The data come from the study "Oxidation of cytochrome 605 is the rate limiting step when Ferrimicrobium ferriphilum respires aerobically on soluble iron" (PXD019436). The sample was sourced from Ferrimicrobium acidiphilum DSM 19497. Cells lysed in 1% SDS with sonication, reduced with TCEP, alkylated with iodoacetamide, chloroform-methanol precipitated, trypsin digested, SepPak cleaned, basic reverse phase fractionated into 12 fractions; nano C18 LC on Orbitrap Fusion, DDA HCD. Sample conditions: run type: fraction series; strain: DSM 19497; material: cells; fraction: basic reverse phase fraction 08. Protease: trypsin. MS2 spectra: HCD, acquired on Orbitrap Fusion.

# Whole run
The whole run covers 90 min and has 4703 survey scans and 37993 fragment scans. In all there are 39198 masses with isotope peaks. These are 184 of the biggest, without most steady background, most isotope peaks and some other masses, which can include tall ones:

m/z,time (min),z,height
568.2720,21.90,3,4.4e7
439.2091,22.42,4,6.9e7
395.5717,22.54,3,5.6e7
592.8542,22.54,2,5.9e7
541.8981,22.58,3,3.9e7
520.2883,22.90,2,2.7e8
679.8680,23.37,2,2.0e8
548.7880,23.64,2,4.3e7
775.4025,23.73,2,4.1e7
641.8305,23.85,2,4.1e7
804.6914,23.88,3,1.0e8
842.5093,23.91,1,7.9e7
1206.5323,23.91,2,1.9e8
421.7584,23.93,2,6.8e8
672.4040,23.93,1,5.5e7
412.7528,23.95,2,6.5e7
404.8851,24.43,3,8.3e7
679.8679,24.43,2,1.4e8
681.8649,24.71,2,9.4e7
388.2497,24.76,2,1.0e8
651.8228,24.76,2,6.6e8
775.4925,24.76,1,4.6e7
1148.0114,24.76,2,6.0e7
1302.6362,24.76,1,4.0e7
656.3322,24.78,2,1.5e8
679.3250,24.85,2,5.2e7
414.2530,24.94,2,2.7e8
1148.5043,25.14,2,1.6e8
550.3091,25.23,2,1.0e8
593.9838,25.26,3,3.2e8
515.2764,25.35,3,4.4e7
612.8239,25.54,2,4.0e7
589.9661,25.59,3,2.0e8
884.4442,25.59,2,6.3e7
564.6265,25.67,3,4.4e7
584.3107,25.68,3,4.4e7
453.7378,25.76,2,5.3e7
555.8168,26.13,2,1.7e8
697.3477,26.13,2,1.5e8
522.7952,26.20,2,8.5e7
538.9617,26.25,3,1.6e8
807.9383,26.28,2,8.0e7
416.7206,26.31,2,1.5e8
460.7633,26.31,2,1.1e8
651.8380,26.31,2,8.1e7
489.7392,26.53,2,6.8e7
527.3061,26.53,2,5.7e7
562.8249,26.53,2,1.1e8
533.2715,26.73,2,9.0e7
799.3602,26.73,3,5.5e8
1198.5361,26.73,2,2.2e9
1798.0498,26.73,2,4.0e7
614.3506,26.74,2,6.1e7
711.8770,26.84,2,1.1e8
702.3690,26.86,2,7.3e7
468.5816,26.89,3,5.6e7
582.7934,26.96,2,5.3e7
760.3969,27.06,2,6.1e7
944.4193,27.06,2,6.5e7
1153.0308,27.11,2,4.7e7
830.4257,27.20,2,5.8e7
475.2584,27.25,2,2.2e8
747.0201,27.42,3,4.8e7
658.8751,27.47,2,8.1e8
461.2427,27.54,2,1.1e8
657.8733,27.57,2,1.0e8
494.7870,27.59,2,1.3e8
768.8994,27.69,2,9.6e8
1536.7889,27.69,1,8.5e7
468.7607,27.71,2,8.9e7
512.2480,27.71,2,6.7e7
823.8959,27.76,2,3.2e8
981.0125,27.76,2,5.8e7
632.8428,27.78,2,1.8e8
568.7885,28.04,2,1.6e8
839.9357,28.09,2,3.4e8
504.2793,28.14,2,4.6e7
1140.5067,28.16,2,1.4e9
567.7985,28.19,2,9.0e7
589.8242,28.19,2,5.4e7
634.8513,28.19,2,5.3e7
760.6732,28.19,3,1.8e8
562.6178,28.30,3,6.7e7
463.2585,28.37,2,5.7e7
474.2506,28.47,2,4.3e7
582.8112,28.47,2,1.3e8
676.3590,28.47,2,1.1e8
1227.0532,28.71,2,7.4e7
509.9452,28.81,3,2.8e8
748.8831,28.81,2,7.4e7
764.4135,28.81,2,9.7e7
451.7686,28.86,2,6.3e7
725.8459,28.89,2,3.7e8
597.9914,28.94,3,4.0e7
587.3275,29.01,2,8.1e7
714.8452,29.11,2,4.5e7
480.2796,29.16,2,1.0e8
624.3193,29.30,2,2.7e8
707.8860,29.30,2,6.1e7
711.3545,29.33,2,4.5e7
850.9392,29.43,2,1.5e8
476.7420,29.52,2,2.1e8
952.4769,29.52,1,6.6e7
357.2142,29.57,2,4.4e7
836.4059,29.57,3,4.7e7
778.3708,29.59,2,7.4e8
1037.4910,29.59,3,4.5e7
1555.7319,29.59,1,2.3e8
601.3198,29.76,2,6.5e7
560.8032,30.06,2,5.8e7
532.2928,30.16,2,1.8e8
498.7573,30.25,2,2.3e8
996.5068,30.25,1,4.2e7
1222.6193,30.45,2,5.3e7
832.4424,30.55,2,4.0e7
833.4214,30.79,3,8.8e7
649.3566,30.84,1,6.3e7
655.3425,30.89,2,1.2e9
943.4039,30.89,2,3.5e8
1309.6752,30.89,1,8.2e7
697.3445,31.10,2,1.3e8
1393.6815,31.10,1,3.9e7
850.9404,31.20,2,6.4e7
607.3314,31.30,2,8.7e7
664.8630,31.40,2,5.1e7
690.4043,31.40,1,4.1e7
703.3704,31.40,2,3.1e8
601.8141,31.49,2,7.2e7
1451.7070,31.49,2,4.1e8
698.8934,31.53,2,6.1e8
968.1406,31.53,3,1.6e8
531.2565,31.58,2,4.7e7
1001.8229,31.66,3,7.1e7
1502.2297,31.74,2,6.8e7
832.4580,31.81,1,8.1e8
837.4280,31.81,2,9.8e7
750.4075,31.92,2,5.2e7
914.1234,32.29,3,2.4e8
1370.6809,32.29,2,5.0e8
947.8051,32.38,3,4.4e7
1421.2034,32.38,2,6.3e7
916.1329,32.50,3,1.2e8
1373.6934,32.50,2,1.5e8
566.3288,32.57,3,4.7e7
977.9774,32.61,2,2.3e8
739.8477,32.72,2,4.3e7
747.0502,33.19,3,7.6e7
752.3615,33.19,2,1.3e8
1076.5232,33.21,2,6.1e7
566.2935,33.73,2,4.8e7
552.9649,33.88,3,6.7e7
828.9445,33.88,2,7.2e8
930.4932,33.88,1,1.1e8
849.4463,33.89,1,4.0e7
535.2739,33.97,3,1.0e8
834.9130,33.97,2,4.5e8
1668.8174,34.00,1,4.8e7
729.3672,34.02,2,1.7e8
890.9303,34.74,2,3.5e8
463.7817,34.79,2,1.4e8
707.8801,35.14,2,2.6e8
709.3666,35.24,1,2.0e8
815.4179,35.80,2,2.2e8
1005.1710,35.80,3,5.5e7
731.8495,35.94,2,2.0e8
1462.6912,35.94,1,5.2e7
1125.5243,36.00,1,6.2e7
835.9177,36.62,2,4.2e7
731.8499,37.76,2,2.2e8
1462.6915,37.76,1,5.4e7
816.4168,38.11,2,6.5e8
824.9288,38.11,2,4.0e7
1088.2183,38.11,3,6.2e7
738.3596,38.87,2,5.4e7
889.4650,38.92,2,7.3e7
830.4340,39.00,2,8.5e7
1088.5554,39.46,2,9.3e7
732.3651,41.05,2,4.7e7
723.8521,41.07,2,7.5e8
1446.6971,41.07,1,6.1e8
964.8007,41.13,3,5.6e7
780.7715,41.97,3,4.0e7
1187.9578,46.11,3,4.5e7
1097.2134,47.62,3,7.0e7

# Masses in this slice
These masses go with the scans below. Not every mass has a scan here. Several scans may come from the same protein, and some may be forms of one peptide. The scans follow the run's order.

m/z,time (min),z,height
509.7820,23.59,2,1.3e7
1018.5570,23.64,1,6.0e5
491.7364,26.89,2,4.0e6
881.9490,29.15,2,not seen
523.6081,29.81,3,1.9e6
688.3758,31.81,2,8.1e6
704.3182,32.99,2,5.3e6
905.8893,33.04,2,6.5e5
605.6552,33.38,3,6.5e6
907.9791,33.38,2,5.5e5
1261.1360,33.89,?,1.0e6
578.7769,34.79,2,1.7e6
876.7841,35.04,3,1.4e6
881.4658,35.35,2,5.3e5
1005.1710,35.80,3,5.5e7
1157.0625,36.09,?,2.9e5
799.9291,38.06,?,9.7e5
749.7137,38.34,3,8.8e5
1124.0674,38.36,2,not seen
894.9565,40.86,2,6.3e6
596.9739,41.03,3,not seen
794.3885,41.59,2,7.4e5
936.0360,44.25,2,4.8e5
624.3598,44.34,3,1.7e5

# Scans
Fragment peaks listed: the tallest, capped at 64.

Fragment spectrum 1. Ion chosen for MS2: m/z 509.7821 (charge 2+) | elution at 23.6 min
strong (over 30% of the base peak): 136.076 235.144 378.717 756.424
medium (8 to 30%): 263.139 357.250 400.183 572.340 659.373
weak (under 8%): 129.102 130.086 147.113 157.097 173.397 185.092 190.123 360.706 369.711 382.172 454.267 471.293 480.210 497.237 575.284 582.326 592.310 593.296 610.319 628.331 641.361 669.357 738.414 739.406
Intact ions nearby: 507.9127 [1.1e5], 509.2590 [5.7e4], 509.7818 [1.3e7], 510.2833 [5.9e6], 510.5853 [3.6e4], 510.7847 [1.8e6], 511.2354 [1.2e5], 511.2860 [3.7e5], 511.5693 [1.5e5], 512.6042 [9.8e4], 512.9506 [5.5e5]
Proposed peptides:
#1 YVPSTNPLK (confidence 99%)
From: Protein translocase subunit SecD (secD, A0A0D8FXC6)
Peak assignments: y1-H2O = 129.10; y1-NH3 = 130.09; Imm-Y = 136.08; y1 = 147.11; PS-CO internal = 157.10; PS internal = 185.09; a2 = 235.14; b2 = 263.14; y3 = 357.25; y7-H2O^2+ = 369.71; y7^2+ = 378.72; PSTN internal = 400.18; y4-NH3 = 454.27; y4 = 471.29; PSTNP internal = 497.24; y5 = 572.34; PSTNPL internal = 610.32; y6-H2O = 641.36; y6 = 659.37; y7-H2O = 738.41; y7-NH3 = 739.41; y7 = 756.42

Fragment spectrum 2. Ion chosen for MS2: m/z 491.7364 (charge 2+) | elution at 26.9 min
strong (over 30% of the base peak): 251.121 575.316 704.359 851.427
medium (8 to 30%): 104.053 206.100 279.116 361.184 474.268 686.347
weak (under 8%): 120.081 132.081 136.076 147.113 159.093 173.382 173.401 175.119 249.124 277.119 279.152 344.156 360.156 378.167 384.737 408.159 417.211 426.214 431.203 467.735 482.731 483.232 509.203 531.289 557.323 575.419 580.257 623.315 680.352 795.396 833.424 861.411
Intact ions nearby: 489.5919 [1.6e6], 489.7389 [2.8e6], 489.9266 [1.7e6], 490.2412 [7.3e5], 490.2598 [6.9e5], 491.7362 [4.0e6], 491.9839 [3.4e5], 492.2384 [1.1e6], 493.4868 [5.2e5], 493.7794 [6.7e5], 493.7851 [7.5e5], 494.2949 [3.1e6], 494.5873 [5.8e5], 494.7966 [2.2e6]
Proposed peptides:
#1 MFETLGER (confidence 99%)
From: Signal recognition particle protein (ffh, A0A0D8FVN2)
Peak assignments: Imm-M = 104.05; Imm-F = 120.08; y1 = 175.12; FE-CO internal = 249.12; a2 = 251.12; FE internal = 277.12; b2 = 279.12; y3-NH3 = 344.16; FET-H2O internal = 360.16; y3 = 361.18; FET internal = 378.17; b3 = 408.16; y7-H2O^2+ = 417.21; y7^2+ = 426.21; y4 = 474.27; precursor-H2O^2+ = 482.73; b4 = 509.20; y5 = 575.32; y6-H2O = 686.35; y6 = 704.36; y7-H2O = 833.42; y7 = 851.43

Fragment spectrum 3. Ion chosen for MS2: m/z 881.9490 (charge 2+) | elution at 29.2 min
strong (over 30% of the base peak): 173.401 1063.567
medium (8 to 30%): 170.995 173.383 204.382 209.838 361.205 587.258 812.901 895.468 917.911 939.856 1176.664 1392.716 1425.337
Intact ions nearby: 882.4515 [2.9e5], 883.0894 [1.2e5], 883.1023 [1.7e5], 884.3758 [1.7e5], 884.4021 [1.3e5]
Proposed peptides:
#1 C[Carbamidomethyl]PLTDLPAPNGQVPQR (confidence 90%)
From: Putative lipoprotein YerB (yerB, A0A0D8FX20)
Peak assignments: b5 = 587.26; y8 = 895.47; y10 = 1063.57; y11 = 1176.66; y13 = 1392.72

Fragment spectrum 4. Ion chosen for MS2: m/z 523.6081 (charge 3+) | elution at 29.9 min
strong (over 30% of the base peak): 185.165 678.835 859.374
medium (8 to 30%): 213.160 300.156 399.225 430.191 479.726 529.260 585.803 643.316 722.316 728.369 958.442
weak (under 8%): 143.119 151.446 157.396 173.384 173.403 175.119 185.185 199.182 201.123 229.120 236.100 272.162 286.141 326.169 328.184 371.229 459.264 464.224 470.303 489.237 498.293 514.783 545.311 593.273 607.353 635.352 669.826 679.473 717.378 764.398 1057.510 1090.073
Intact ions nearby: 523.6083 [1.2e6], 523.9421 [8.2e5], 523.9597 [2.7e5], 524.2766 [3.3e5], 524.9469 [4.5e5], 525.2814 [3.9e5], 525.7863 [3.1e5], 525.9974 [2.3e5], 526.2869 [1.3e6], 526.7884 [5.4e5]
Proposed peptides:
#1 LVADLVVHEESMAR (confidence 99%)
From: Adenylosuccinate lyase (purB, A0A0D8FWF8)
Peak assignments: y1 = 175.12; a2 = 185.17; DL-CO internal = 201.12; b2 = 213.16; DL internal = 229.12; VAD internal = 286.14; ADL internal = 300.16; a4 = 371.23; b4 = 399.23; y7^2+ = 430.19; y8^2+ = 479.73; y9^2+ = 529.26; y10^2+ = 585.80; y5 = 593.27; y11^2+ = 643.32; y12-H2O^2+ = 669.83; y12^2+ = 678.84; y6 = 722.32; y13^2+ = 728.37; y7 = 859.37; y8 = 958.44; y9 = 1057.51

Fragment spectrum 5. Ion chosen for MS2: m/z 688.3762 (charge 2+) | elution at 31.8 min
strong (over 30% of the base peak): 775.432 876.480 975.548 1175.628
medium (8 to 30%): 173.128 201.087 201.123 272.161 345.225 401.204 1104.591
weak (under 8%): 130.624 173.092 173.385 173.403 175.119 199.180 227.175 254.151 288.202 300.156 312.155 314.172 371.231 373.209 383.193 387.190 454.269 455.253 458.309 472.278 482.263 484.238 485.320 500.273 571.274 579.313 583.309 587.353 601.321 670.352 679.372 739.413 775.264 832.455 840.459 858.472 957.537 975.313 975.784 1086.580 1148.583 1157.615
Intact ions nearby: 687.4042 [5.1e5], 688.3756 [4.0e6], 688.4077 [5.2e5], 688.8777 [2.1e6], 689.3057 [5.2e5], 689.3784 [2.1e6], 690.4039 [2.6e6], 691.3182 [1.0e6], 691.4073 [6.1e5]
Proposed peptides:
#1 SLAEVTSTEIGLR (confidence 99%)
From: Transcriptional repressor NrdR (nrdR, A0A0D8FWR1)
Peak assignments: AE-CO internal = 173.09; a2 = 173.13; y1 = 175.12; AE internal = 201.09; b2 = 201.12; b3-H2O = 254.15; b3 = 272.16; y2 = 288.20; AEV internal = 300.16; LAE internal = 314.17; y3 = 345.23; a4 = 373.21; b4-H2O = 383.19; b4 = 401.20; y4 = 458.31; a5 = 472.28; b5-H2O = 482.26; b5 = 500.27; y11-H2O^2+ = 579.31; b6-H2O = 583.31; y5 = 587.35; b6 = 601.32; precursor-H2O^2+ = 679.37; y7 = 775.43; y8-H2O = 858.47; y8 = 876.48; y9-H2O = 957.54; y9 = 975.55; y10-H2O = 1086.58; y10 = 1104.59; y11-H2O = 1157.62; y11 = 1175.63

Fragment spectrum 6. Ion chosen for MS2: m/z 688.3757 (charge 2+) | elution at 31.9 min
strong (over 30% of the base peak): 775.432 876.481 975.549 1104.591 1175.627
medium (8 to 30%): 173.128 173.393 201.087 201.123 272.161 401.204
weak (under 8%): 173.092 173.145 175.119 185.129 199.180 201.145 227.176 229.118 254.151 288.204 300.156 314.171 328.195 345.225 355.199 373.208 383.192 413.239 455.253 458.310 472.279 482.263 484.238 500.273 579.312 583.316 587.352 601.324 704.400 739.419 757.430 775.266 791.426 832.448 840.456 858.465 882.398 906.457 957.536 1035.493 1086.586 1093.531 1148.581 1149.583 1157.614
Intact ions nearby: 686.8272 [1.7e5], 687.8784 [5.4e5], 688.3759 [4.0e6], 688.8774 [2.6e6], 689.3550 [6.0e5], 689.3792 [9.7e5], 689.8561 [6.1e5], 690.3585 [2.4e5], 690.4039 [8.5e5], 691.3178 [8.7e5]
Same precursor as scan 5 and at about the same time. The peaks in common include scan 5's y3, y4, y5, y7, y8, y9, y10 and y11.
Proposed peptides:
#1 SLAEVTSTEIGLR (confidence 99%)
From: Transcriptional repressor NrdR (nrdR, A0A0D8FWR1)
Peak assignments: AE-CO internal = 173.09; a2 = 173.13; y1 = 175.12; LA internal = 185.13; AE internal = 201.09; b2 = 201.12; EV internal = 229.12; b3-H2O = 254.15; b3 = 272.16; y2 = 288.20; AEV internal = 300.16; LAE internal = 314.17; y3-NH3 = 328.20; y3 = 345.23; a4 = 373.21; b4-H2O = 383.19; b4 = 401.20; LAEV internal = 413.24; y4 = 458.31; a5 = 472.28; b5-H2O = 482.26; b5 = 500.27; y11-H2O^2+ = 579.31; y5 = 587.35; b6 = 601.32; y7 = 775.43; y8-H2O = 858.47; y8 = 876.48; y9-H2O = 957.54; y9 = 975.55; y10-H2O = 1086.59; y10 = 1104.59; y11-H2O = 1157.61; y11 = 1175.63

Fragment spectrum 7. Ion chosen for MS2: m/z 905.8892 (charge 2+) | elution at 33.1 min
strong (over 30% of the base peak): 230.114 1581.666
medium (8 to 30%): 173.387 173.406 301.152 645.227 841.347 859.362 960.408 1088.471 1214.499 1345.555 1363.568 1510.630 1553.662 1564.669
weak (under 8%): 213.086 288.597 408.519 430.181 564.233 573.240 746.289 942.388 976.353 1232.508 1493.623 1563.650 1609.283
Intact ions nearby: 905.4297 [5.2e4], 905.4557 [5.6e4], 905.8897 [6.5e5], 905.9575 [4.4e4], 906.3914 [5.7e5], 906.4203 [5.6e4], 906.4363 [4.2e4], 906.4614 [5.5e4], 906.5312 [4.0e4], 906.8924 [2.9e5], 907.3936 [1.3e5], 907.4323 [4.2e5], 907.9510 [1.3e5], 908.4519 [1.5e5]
Proposed peptides:
#1 HDDYNTLTQGSMFAPN (confidence 99%)
From: Uncharacterized protein (FEAC_28590, A0A0D8FT40)
Peak assignments: y2-NH3 = 213.09; y2 = 230.11; y3 = 301.15; b10^2+ = 573.24; b5 = 645.23; b7-H2O = 841.35; b7 = 859.36; b8-H2O = 942.39; b8 = 960.41; b9 = 1088.47; b11-H2O = 1214.50; b11 = 1232.51; b12-H2O = 1345.56; b12 = 1363.57; b13 = 1510.63; a14 = 1553.66; b14-H2O = 1563.65; b14 = 1581.67

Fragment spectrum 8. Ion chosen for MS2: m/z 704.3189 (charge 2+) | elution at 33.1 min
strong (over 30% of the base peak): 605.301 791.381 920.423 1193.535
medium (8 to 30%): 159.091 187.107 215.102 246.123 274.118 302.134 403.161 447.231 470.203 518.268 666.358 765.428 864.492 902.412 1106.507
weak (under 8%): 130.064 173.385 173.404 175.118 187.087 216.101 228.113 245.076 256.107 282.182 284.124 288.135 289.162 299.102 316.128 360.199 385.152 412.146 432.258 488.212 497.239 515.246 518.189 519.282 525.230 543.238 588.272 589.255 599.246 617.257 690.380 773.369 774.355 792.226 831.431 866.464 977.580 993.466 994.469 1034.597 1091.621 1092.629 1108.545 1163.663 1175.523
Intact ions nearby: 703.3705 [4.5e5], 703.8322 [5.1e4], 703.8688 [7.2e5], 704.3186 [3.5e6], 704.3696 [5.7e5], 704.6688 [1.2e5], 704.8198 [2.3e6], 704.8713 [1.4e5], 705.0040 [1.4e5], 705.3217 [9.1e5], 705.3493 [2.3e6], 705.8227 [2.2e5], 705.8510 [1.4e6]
Proposed peptides:
#1 DVSWEWSASANR (confidence 99%)
From: Putative lipoprotein YerB (yerB, A0A0D8FX20)
Peak assignments: Imm-W = 159.09; y1 = 175.12; a2 = 187.11; b2 = 215.10; SW-CO internal = 246.12; SW-H2O internal = 256.11; SW internal = 274.12; b3-H2O = 284.12; WE-CO internal = 288.14; y2 = 289.16; b3 = 302.13; WE internal = 316.13; y3 = 360.20; SWE-H2O internal = 385.15; SWE internal = 403.16; y4 = 447.23; b4-H2O = 470.20; b4 = 488.21; y5 = 518.27; y6-NH3 = 588.27; b5-H2O = 599.25; y6 = 605.30; b5 = 617.26; y7-H2O = 773.37; y7-NH3 = 774.36; y7 = 791.38; y8-H2O = 902.41; y8 = 920.42; y9 = 1106.51; y10-H2O = 1175.52; y10 = 1193.54

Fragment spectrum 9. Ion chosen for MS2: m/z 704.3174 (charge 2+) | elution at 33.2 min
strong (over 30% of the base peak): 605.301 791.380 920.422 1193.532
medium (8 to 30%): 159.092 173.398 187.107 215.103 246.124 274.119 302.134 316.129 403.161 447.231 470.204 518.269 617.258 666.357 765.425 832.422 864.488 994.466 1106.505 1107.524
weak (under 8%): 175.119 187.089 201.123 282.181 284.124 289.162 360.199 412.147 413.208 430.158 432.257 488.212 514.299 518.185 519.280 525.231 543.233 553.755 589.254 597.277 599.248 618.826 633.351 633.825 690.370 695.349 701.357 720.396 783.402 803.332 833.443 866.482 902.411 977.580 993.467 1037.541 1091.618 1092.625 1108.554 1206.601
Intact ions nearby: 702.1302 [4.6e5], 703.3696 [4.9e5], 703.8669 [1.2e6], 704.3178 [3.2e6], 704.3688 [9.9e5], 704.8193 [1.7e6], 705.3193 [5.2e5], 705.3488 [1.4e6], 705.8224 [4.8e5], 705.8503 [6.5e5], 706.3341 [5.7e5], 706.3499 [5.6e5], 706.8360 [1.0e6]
The same precursor as scan 8 and at about the same time. Recurring here: scan 8's y3, y4, y5, y6, y7, y8, y9 and y10.
Proposed peptides:
#1 DVSWEWSASANR (confidence 99%)
From: Putative lipoprotein YerB (yerB, A0A0D8FX20)
Peak assignments: Imm-W = 159.09; y1 = 175.12; a2 = 187.11; b2 = 215.10; SW-CO internal = 246.12; SW internal = 274.12; b3-H2O = 284.12; y2 = 289.16; b3 = 302.13; WE internal = 316.13; y3 = 360.20; SWE internal = 403.16; y4 = 447.23; b4-H2O = 470.20; b4 = 488.21; y5 = 518.27; y9^2+ = 553.76; y10^2+ = 597.28; b5-H2O = 599.25; y6 = 605.30; b5 = 617.26; y7 = 791.38; b6 = 803.33; y8-H2O = 902.41; y8 = 920.42; y9 = 1106.51; y10 = 1193.53

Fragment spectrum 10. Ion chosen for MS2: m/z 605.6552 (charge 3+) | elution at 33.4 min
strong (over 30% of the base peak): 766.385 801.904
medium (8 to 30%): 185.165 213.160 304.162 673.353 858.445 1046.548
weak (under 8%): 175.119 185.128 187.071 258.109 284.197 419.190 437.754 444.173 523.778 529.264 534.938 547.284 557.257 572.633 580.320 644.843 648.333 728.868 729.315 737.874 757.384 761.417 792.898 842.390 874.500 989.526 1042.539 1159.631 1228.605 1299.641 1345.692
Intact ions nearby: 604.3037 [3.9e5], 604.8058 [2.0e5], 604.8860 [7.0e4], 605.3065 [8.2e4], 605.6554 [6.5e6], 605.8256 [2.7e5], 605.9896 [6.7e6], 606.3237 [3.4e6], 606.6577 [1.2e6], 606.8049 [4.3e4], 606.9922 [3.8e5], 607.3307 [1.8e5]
Proposed peptides:
#1 VLAGEGELGDLLTKDER (confidence 99%)
From: Adenylosuccinate lyase (purB, A0A0D8FWF8)
Peak assignments: y1 = 175.12; LA internal = 185.13; a2 = 185.17; GE internal = 187.07; b2 = 213.16; AGE internal = 258.11; b3 = 284.20; y2 = 304.16; y3 = 419.19; y7^2+ = 437.75; y9^2+ = 523.78; y15^3+ = 534.94; y4 = 547.28; y16^3+ = 572.63; y10^2+ = 580.32; y11^2+ = 644.84; y5 = 648.33; y12^2+ = 673.35; y13-H2O^2+ = 728.87; y13^2+ = 737.87; y14-H2O^2+ = 757.38; y6 = 761.42; y14^2+ = 766.39; y15-H2O^2+ = 792.90; y15^2+ = 801.90; y16^2+ = 858.45; y7 = 874.50; y8 = 989.53; y9 = 1046.55; y10 = 1159.63; y12 = 1345.69

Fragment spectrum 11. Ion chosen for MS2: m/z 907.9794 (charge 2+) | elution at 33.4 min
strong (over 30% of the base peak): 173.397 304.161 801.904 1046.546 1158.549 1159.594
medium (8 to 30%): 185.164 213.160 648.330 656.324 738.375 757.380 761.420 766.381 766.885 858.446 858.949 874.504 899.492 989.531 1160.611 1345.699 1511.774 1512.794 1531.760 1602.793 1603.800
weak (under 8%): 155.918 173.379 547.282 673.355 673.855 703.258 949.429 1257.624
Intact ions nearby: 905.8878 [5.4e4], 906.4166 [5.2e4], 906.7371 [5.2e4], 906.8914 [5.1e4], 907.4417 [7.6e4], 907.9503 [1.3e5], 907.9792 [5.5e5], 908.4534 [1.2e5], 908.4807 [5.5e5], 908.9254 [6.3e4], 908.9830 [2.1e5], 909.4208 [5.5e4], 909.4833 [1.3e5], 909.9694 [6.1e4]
The same neutral mass as scan 10, at another charge and at about the same time. Recurring here: scan 10's y7, y8, y9, y12, y12^2+, y14^2+, y15^2+ and y16^2+.
Proposed peptides:
#1 VLAGEGELGDLLTKDER (confidence 99%)
From: Adenylosuccinate lyase (purB, A0A0D8FWF8)
Peak assignments: a2 = 185.16; b2 = 213.16; y2 = 304.16; y4 = 547.28; y5 = 648.33; b7 = 656.32; y12^2+ = 673.36; y12^2+ isotope = 673.86; y14-H2O^2+ = 757.38; y6 = 761.42; y14^2+ = 766.38; y14^2+ isotope = 766.89; y15^2+ = 801.90; y16^2+ = 858.45; y16^2+ isotope = 858.95; y7 = 874.50; y8 = 989.53; y9 = 1046.55; y12 = 1345.70; b15 = 1511.77; y14 = 1531.76; y15 = 1602.79; y15 isotope = 1603.80

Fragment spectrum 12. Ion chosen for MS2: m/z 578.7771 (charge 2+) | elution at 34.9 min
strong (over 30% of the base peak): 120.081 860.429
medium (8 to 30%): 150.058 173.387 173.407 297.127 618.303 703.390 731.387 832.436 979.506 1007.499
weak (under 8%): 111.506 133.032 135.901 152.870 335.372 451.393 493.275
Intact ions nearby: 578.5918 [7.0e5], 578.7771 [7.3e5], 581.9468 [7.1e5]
Proposed peptides:
#1 RFEGGAIEFM (confidence 85%)
From: Uncharacterized protein (FEAC_28590, A0A0D8FT40)
Peak assignments: Imm-F = 120.08; y1 = 150.06; y2 = 297.13; b6 = 618.30; a7 = 703.39; b7 = 731.39; a8 = 832.44; b8 = 860.43; a9 = 979.51; b9 = 1007.50

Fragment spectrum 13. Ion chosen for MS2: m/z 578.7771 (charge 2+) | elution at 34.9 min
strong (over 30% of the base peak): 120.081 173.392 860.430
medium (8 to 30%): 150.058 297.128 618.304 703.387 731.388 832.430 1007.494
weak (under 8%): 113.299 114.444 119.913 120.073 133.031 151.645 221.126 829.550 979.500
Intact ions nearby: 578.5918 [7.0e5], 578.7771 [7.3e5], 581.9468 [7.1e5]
The same precursor as scan 12 and at about the same time. The peaks in common include scan 12's b6, b7, b8, b9, y1 and y2.
Proposed peptides:
#1 RFEGGAIEFM (confidence 85%)
From: Uncharacterized protein (FEAC_28590, A0A0D8FT40)
Peak assignments: Imm-F = 120.08; y1 = 150.06; y2 = 297.13; b6 = 618.30; a7 = 703.39; b7 = 731.39; a8 = 832.43; b8 = 860.43; a9 = 979.50; b9 = 1007.49

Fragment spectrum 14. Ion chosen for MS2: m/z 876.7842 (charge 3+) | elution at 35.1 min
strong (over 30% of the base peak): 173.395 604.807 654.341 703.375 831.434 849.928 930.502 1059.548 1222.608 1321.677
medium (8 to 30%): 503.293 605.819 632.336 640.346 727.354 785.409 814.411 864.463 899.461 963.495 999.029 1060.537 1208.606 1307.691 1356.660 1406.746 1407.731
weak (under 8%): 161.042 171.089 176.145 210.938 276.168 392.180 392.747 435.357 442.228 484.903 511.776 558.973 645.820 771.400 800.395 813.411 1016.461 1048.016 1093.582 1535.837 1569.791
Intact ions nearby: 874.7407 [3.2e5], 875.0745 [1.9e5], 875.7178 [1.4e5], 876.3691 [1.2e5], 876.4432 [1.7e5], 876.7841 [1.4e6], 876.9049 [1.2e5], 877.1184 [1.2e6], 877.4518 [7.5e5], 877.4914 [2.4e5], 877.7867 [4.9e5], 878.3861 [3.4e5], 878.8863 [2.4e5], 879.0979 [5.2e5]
Proposed peptides:
#1 PGARPQSGLSAADVVYEVQAEGGITR (confidence 99%)
From: Putative lipoprotein YerB (yerB, A0A0D8FX20)
Peak assignments: y2 = 276.17; VYE internal = 392.18; y5 = 503.29; b11^2+ = 511.78; b13^2+ = 604.81; y6 = 632.34; b14-NH3^2+ = 645.82; b14^2+ = 654.34; y7 = 703.38; b16^2+ = 785.41; y8-NH3 = 814.41; y8 = 831.43; b17^2+ = 849.93; b9 = 864.46; b18^2+ = 899.46; y9 = 930.50; b19^2+ = 963.50; y10 = 1059.55; b12 = 1093.58; b13 = 1208.61; y11 = 1222.61; y12 = 1321.68; b15 = 1406.75; b16 = 1569.79

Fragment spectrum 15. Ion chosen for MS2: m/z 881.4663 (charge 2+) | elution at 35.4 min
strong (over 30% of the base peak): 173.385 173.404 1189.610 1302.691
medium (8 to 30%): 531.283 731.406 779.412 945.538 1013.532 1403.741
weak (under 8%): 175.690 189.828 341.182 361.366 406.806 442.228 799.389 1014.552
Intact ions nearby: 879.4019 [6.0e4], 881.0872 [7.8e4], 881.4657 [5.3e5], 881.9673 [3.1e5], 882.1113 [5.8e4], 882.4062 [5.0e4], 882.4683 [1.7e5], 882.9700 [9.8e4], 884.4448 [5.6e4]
Proposed peptides:
#1 VSTATLN[Deamidated]ETISIIQ[Deamidated]NR (confidence 60%)
#2 VSTATLN[Deamidated]ETISIIQN[Deamidated]R (confidence 30%)
The site of the modification is ambiguous.
From: Protein translocase subunit SecD (secD, A0A0D8FXC6)
Peak assignments for the first candidate: b4-H2O = 341.18; b5-H2O = 442.23; y6 = 731.41; y14-H2O^2+ = 779.41; b8-H2O = 799.39; y8 = 945.54; y10 = 1189.61; y11 = 1302.69; y12 = 1403.74

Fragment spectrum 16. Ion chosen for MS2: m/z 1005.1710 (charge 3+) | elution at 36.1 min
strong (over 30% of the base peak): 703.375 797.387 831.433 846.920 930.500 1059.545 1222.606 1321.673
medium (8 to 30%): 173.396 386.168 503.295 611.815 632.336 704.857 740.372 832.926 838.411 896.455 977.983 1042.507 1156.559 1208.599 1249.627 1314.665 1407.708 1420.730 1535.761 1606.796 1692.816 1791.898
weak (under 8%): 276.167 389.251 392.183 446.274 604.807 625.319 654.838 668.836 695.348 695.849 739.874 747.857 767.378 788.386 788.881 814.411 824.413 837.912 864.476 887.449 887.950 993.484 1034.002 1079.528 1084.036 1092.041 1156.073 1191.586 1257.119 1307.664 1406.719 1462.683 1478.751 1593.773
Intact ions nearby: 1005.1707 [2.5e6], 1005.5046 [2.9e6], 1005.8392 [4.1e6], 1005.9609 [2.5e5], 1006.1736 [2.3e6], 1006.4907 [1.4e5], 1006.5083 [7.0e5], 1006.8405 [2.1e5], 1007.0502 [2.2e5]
Relative to scan 14, the neutral mass is about 385.16 Da heavier. Recurring here: that scan's y5, y6, y7, y8, y9, y10, y11 and y12. Moved by the same mass, divided by the ion's charge: scan 14's b9 to 1249.63 (b13 here), b12 to 1478.75 (b16 here), b13 to 1593.77 (b17 here), b13^2+ to 797.39 (b17^2+ here), b14^2+ to 846.92 (b18^2+ here).
Proposed peptides:
#1 VGNDPGARPQSGLSAADVVYEVQAEGGITR (confidence 99%)
From: Putative lipoprotein YerB (yerB, A0A0D8FX20)
Peak assignments: y2 = 276.17; b4 = 386.17; y3 = 389.25; VYE internal = 392.18; y4 = 446.27; y5 = 503.30; y11^2+ = 611.82; b13^2+ = 625.32; y6 = 632.34; b14^2+ = 668.84; b15-H2O^2+ = 695.35; b15-NH3^2+ = 695.85; y7 = 703.38; b16^2+ = 739.87; b16^2+ isotope = 740.37; b8 = 767.38; b17-H2O^2+ = 788.39; b17-NH3^2+ = 788.88; b17^2+ = 797.39; y8-NH3 = 814.41; y8 = 831.43; b18-H2O^2+ = 837.91; b18-NH3^2+ = 838.41; b18^2+ = 846.92; b19-H2O^2+ = 887.45; b19-NH3^2+ = 887.95; b19^2+ = 896.46; y9 = 930.50; b20^2+ = 977.98; b21-NH3^2+ = 1034.00; b21^2+ = 1042.51; y10 = 1059.55; b11 = 1079.53; b22^2+ = 1092.04; b23^2+ = 1156.07; b24^2+ = 1191.59; y11 = 1222.61; b13 = 1249.63; y26^2+ = 1314.67; y12 = 1321.67; b15 = 1407.71; y13 = 1420.73; b16 = 1478.75; y14 = 1535.76; b17 = 1593.77; y15 = 1606.80; b18 = 1692.82; b19 = 1791.90

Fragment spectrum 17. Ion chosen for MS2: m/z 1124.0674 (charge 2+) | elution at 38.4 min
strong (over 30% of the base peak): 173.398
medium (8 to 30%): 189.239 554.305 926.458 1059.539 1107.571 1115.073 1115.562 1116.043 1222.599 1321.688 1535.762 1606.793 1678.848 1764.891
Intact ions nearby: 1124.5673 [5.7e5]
Compared with scan 14, the neutral mass is about 381.21 Da lighter. The peaks in common include scan 14's y10, y11 and y12.
Proposed peptides:
#1 PQSGLSAADVVYEVQAEGGITR (confidence 90%)
From: Putative lipoprotein YerB (yerB, A0A0D8FX20)
Peak assignments: b10 = 926.46; y10 = 1059.54; precursor-H2O^2+ = 1115.07; precursor-NH3^2+ = 1115.56; y11 = 1222.60; y12 = 1321.69; y14 = 1535.76; y15 = 1606.79; y17 = 1764.89

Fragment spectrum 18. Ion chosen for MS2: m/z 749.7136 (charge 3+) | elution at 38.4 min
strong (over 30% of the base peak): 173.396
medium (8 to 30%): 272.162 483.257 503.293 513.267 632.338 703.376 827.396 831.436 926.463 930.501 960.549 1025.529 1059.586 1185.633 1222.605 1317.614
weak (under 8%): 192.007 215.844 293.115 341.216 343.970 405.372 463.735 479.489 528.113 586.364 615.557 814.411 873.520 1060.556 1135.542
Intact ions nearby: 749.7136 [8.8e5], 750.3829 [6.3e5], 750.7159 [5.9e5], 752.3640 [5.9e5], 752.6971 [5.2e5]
Compared with scan 14, this peptide measures about 381.21 Da lighter. Shared peaks include that scan's y5, y6, y7, y8, y9 and y11. Moved by the same mass: scan 14's b9 to 483.26 (b5 here), b13 to 827.40 (b9 here), b15 to 1025.53 (b11 here).
Proposed peptides:
#1 PQSGLSAADVVYEVQAEGGITR (confidence 90%)
From: Putative lipoprotein YerB (yerB, A0A0D8FX20)
Peak assignments: LSA internal = 272.16; YE internal = 293.12; b5 = 483.26; y5 = 503.29; y6 = 632.34; y7 = 703.38; y8-NH3 = 814.41; b9 = 827.40; y8 = 831.44; b10 = 926.46; y9 = 930.50; b11 = 1025.53; y11 = 1222.61

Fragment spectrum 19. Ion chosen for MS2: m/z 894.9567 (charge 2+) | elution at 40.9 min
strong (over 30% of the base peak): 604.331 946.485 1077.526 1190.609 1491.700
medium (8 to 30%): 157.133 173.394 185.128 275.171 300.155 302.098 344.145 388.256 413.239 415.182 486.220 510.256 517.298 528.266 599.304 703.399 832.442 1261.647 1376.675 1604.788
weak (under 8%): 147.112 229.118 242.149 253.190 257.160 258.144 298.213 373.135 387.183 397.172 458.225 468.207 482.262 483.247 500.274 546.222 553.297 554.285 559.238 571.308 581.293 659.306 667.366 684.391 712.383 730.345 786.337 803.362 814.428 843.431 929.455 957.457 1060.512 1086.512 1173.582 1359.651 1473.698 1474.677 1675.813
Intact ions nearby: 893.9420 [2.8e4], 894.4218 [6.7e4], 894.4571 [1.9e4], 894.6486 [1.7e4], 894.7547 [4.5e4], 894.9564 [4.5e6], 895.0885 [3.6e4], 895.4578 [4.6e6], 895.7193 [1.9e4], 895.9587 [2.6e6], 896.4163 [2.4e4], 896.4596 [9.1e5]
Proposed peptides:
#1 LAIDDALMNEVSEIQK (confidence 99%)
From: Signal recognition particle protein (ffh, A0A0D8FVN2)
Peak assignments: y1 = 147.11; a2 = 157.13; b2 = 185.13; ID internal = 229.12; IQ internal = 242.15; y2-H2O = 257.16; y2-NH3 = 258.14; y2 = 275.17; b3 = 298.21; AID internal = 300.16; DDA internal = 302.10; IDD internal = 344.15; y3 = 388.26; b4 = 413.24; AIDD internal = 415.18; SEIQ internal = 458.23; y4-NH3 = 500.27; b5-H2O = 510.26; y4 = 517.30; b5 = 528.27; a6 = 571.31; b6-H2O = 581.29; b6 = 599.30; y5 = 604.33; a7 = 684.39; y6 = 703.40; b7 = 712.38; y7-H2O = 814.43; y7 = 832.44; b8 = 843.43; y8-NH3 = 929.46; y8 = 946.49; y9 = 1077.53; b10 = 1086.51; y10-NH3 = 1173.58; y10 = 1190.61; y11 = 1261.65; y12-NH3 = 1359.65; y12 = 1376.68; y13-H2O = 1473.70; y13-NH3 = 1474.68; y13 = 1491.70; y14 = 1604.79; y15 = 1675.81

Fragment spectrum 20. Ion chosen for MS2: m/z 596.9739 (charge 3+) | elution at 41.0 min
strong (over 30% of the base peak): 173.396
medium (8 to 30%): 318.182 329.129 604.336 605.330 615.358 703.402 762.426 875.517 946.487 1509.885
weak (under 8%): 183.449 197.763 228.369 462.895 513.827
The same neutral mass as scan 19, in a different charge state and at about the same time. Recurring here: that scan's y5, y6 and y8.
Proposed peptides:
#1 LAIDDALMNEVSEIQK (confidence 60%)
From: Signal recognition particle protein (ffh, A0A0D8FVN2), if the peptide is right
Peak assignments: y5 = 604.34; y6 = 703.40; y8 = 946.49

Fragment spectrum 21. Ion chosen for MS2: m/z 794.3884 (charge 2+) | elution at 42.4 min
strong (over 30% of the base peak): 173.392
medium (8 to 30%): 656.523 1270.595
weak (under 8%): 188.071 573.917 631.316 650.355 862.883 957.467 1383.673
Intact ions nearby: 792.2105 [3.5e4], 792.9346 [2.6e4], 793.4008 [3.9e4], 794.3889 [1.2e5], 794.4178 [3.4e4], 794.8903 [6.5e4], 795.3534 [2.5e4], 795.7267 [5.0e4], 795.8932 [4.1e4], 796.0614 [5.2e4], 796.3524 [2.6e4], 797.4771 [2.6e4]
Proposed peptides:
#1 VPPENLYGSPSEIW (confidence 90%)
From: Putative lipoprotein YerB (yerB, A0A0D8FX20)
Peak assignments: y5 = 631.32; b6 = 650.36; b9 = 957.47; b12 = 1270.60; b13 = 1383.67

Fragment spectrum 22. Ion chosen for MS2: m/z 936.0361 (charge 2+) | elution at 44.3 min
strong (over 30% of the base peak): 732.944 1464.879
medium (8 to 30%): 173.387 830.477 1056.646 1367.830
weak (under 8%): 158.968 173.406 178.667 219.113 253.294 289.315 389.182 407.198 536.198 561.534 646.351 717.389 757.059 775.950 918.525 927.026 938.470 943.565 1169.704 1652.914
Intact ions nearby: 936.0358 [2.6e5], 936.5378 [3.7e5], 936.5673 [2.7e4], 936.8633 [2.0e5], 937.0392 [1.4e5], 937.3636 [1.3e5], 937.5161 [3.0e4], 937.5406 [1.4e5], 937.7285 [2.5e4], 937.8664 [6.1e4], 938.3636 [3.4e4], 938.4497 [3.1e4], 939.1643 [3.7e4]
Proposed peptides:
#1 FASTPPTILLLAGLQGSGK (confidence 99%)
From: Signal recognition particle protein (ffh, A0A0D8FVN2)
Peak assignments: b2 = 219.11; b4-H2O = 389.18; b4 = 407.20; y7 = 646.35; y8 = 717.39; y15^2+ = 732.94; y9 = 830.48; precursor-H2O^2+ = 927.03; y10 = 943.57; y11 = 1056.65; y14 = 1367.83; y15 = 1464.88

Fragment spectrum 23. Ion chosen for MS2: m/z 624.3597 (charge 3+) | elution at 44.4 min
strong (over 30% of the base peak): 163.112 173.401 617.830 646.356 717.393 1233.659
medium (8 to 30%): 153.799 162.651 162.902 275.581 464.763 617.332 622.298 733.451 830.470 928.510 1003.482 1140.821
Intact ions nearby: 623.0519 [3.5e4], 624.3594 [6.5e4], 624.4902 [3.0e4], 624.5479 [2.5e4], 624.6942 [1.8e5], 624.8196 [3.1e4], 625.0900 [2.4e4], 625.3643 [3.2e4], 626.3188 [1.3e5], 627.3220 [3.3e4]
Same neutral mass as scan 22, at another charge and at about the same time. The peaks in common include scan 22's y7, y8 and y9.
Proposed peptides:
#1 FASTPPTILLLAGLQGSGK (confidence 60%)
From: Signal recognition particle protein (ffh, A0A0D8FVN2), if the peptide is right
Peak assignments: y7 = 646.36; y8 = 717.39; y9 = 830.47; b9 = 928.51

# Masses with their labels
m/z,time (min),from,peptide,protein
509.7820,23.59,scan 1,YVPSTNPLK,secD
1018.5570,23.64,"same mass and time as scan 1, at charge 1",YVPSTNPLK,secD
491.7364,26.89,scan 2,MFETLGER,ffh
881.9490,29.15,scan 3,C[Carbamidomethyl]PLTDLPAPNGQVPQR,yerB
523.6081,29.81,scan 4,LVADLVVHEESMAR,purB
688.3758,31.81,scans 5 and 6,SLAEVTSTEIGLR,nrdR
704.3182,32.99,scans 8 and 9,DVSWEWSASANR,yerB
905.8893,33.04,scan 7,HDDYNTLTQGSMFAPN,Uncharacterized protein (A0A0D8FT40)
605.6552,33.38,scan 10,VLAGEGELGDLLTKDER,purB
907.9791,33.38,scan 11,VLAGEGELGDLLTKDER,purB
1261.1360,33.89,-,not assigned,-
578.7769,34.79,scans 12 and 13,RFEGGAIEFM,Uncharacterized protein (A0A0D8FT40)
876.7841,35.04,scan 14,PGARPQSGLSAADVVYEVQAEGGITR,yerB
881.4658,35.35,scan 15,VSTATLN[Deamidated]ETISIIQ[Deamidated]NR (site uncertain),secD
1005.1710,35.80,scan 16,VGNDPGARPQSGLSAADVVYEVQAEGGITR,yerB
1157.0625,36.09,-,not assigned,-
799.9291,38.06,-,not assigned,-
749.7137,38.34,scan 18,PQSGLSAADVVYEVQAEGGITR,yerB
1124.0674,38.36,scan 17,PQSGLSAADVVYEVQAEGGITR,yerB
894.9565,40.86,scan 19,LAIDDALMNEVSEIQK,ffh
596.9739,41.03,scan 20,LAIDDALMNEVSEIQK (uncertain),"ffh, if the peptide is right"
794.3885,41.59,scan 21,VPPENLYGSPSEIW,yerB
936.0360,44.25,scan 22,FASTPPTILLLAGLQGSGK,ffh
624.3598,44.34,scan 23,FASTPPTILLLAGLQGSGK (uncertain),"ffh, if the peptide is right"

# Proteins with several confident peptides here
- Scans 1 and 15: 2 peptides of Protein translocase subunit SecD (secD, A0A0D8FXC6). These scans cover residues 51-66 and 150-158 of its 500 residues.
- Scans 2, 19 and 22: 3 peptides of Signal recognition particle protein (ffh, A0A0D8FVN2). These scans cover residues 1-8, 95-113 and 192-207 of its 444 residues. Scans 20 and 23 may belong here too.
- Scans 3, 8, 9, 14, 16, 17, 18 and 21: 6 peptides of Putative lipoprotein YerB (yerB, A0A0D8FX20). These scans cover residues 78-93, 100-129, 203-216 and 254-265 of its 376 residues.
- Scans 4, 10 and 11: 2 peptides of Adenylosuccinate lyase (purB, A0A0D8FWF8). These scans cover residues 334-347 and 386-402 of its 442 residues.
- Scans 7, 12 and 13: 2 peptides of Uncharacterized protein (FEAC_28590, A0A0D8FT40). These scans cover residues 136-145 and 197-212 of its 302 residues.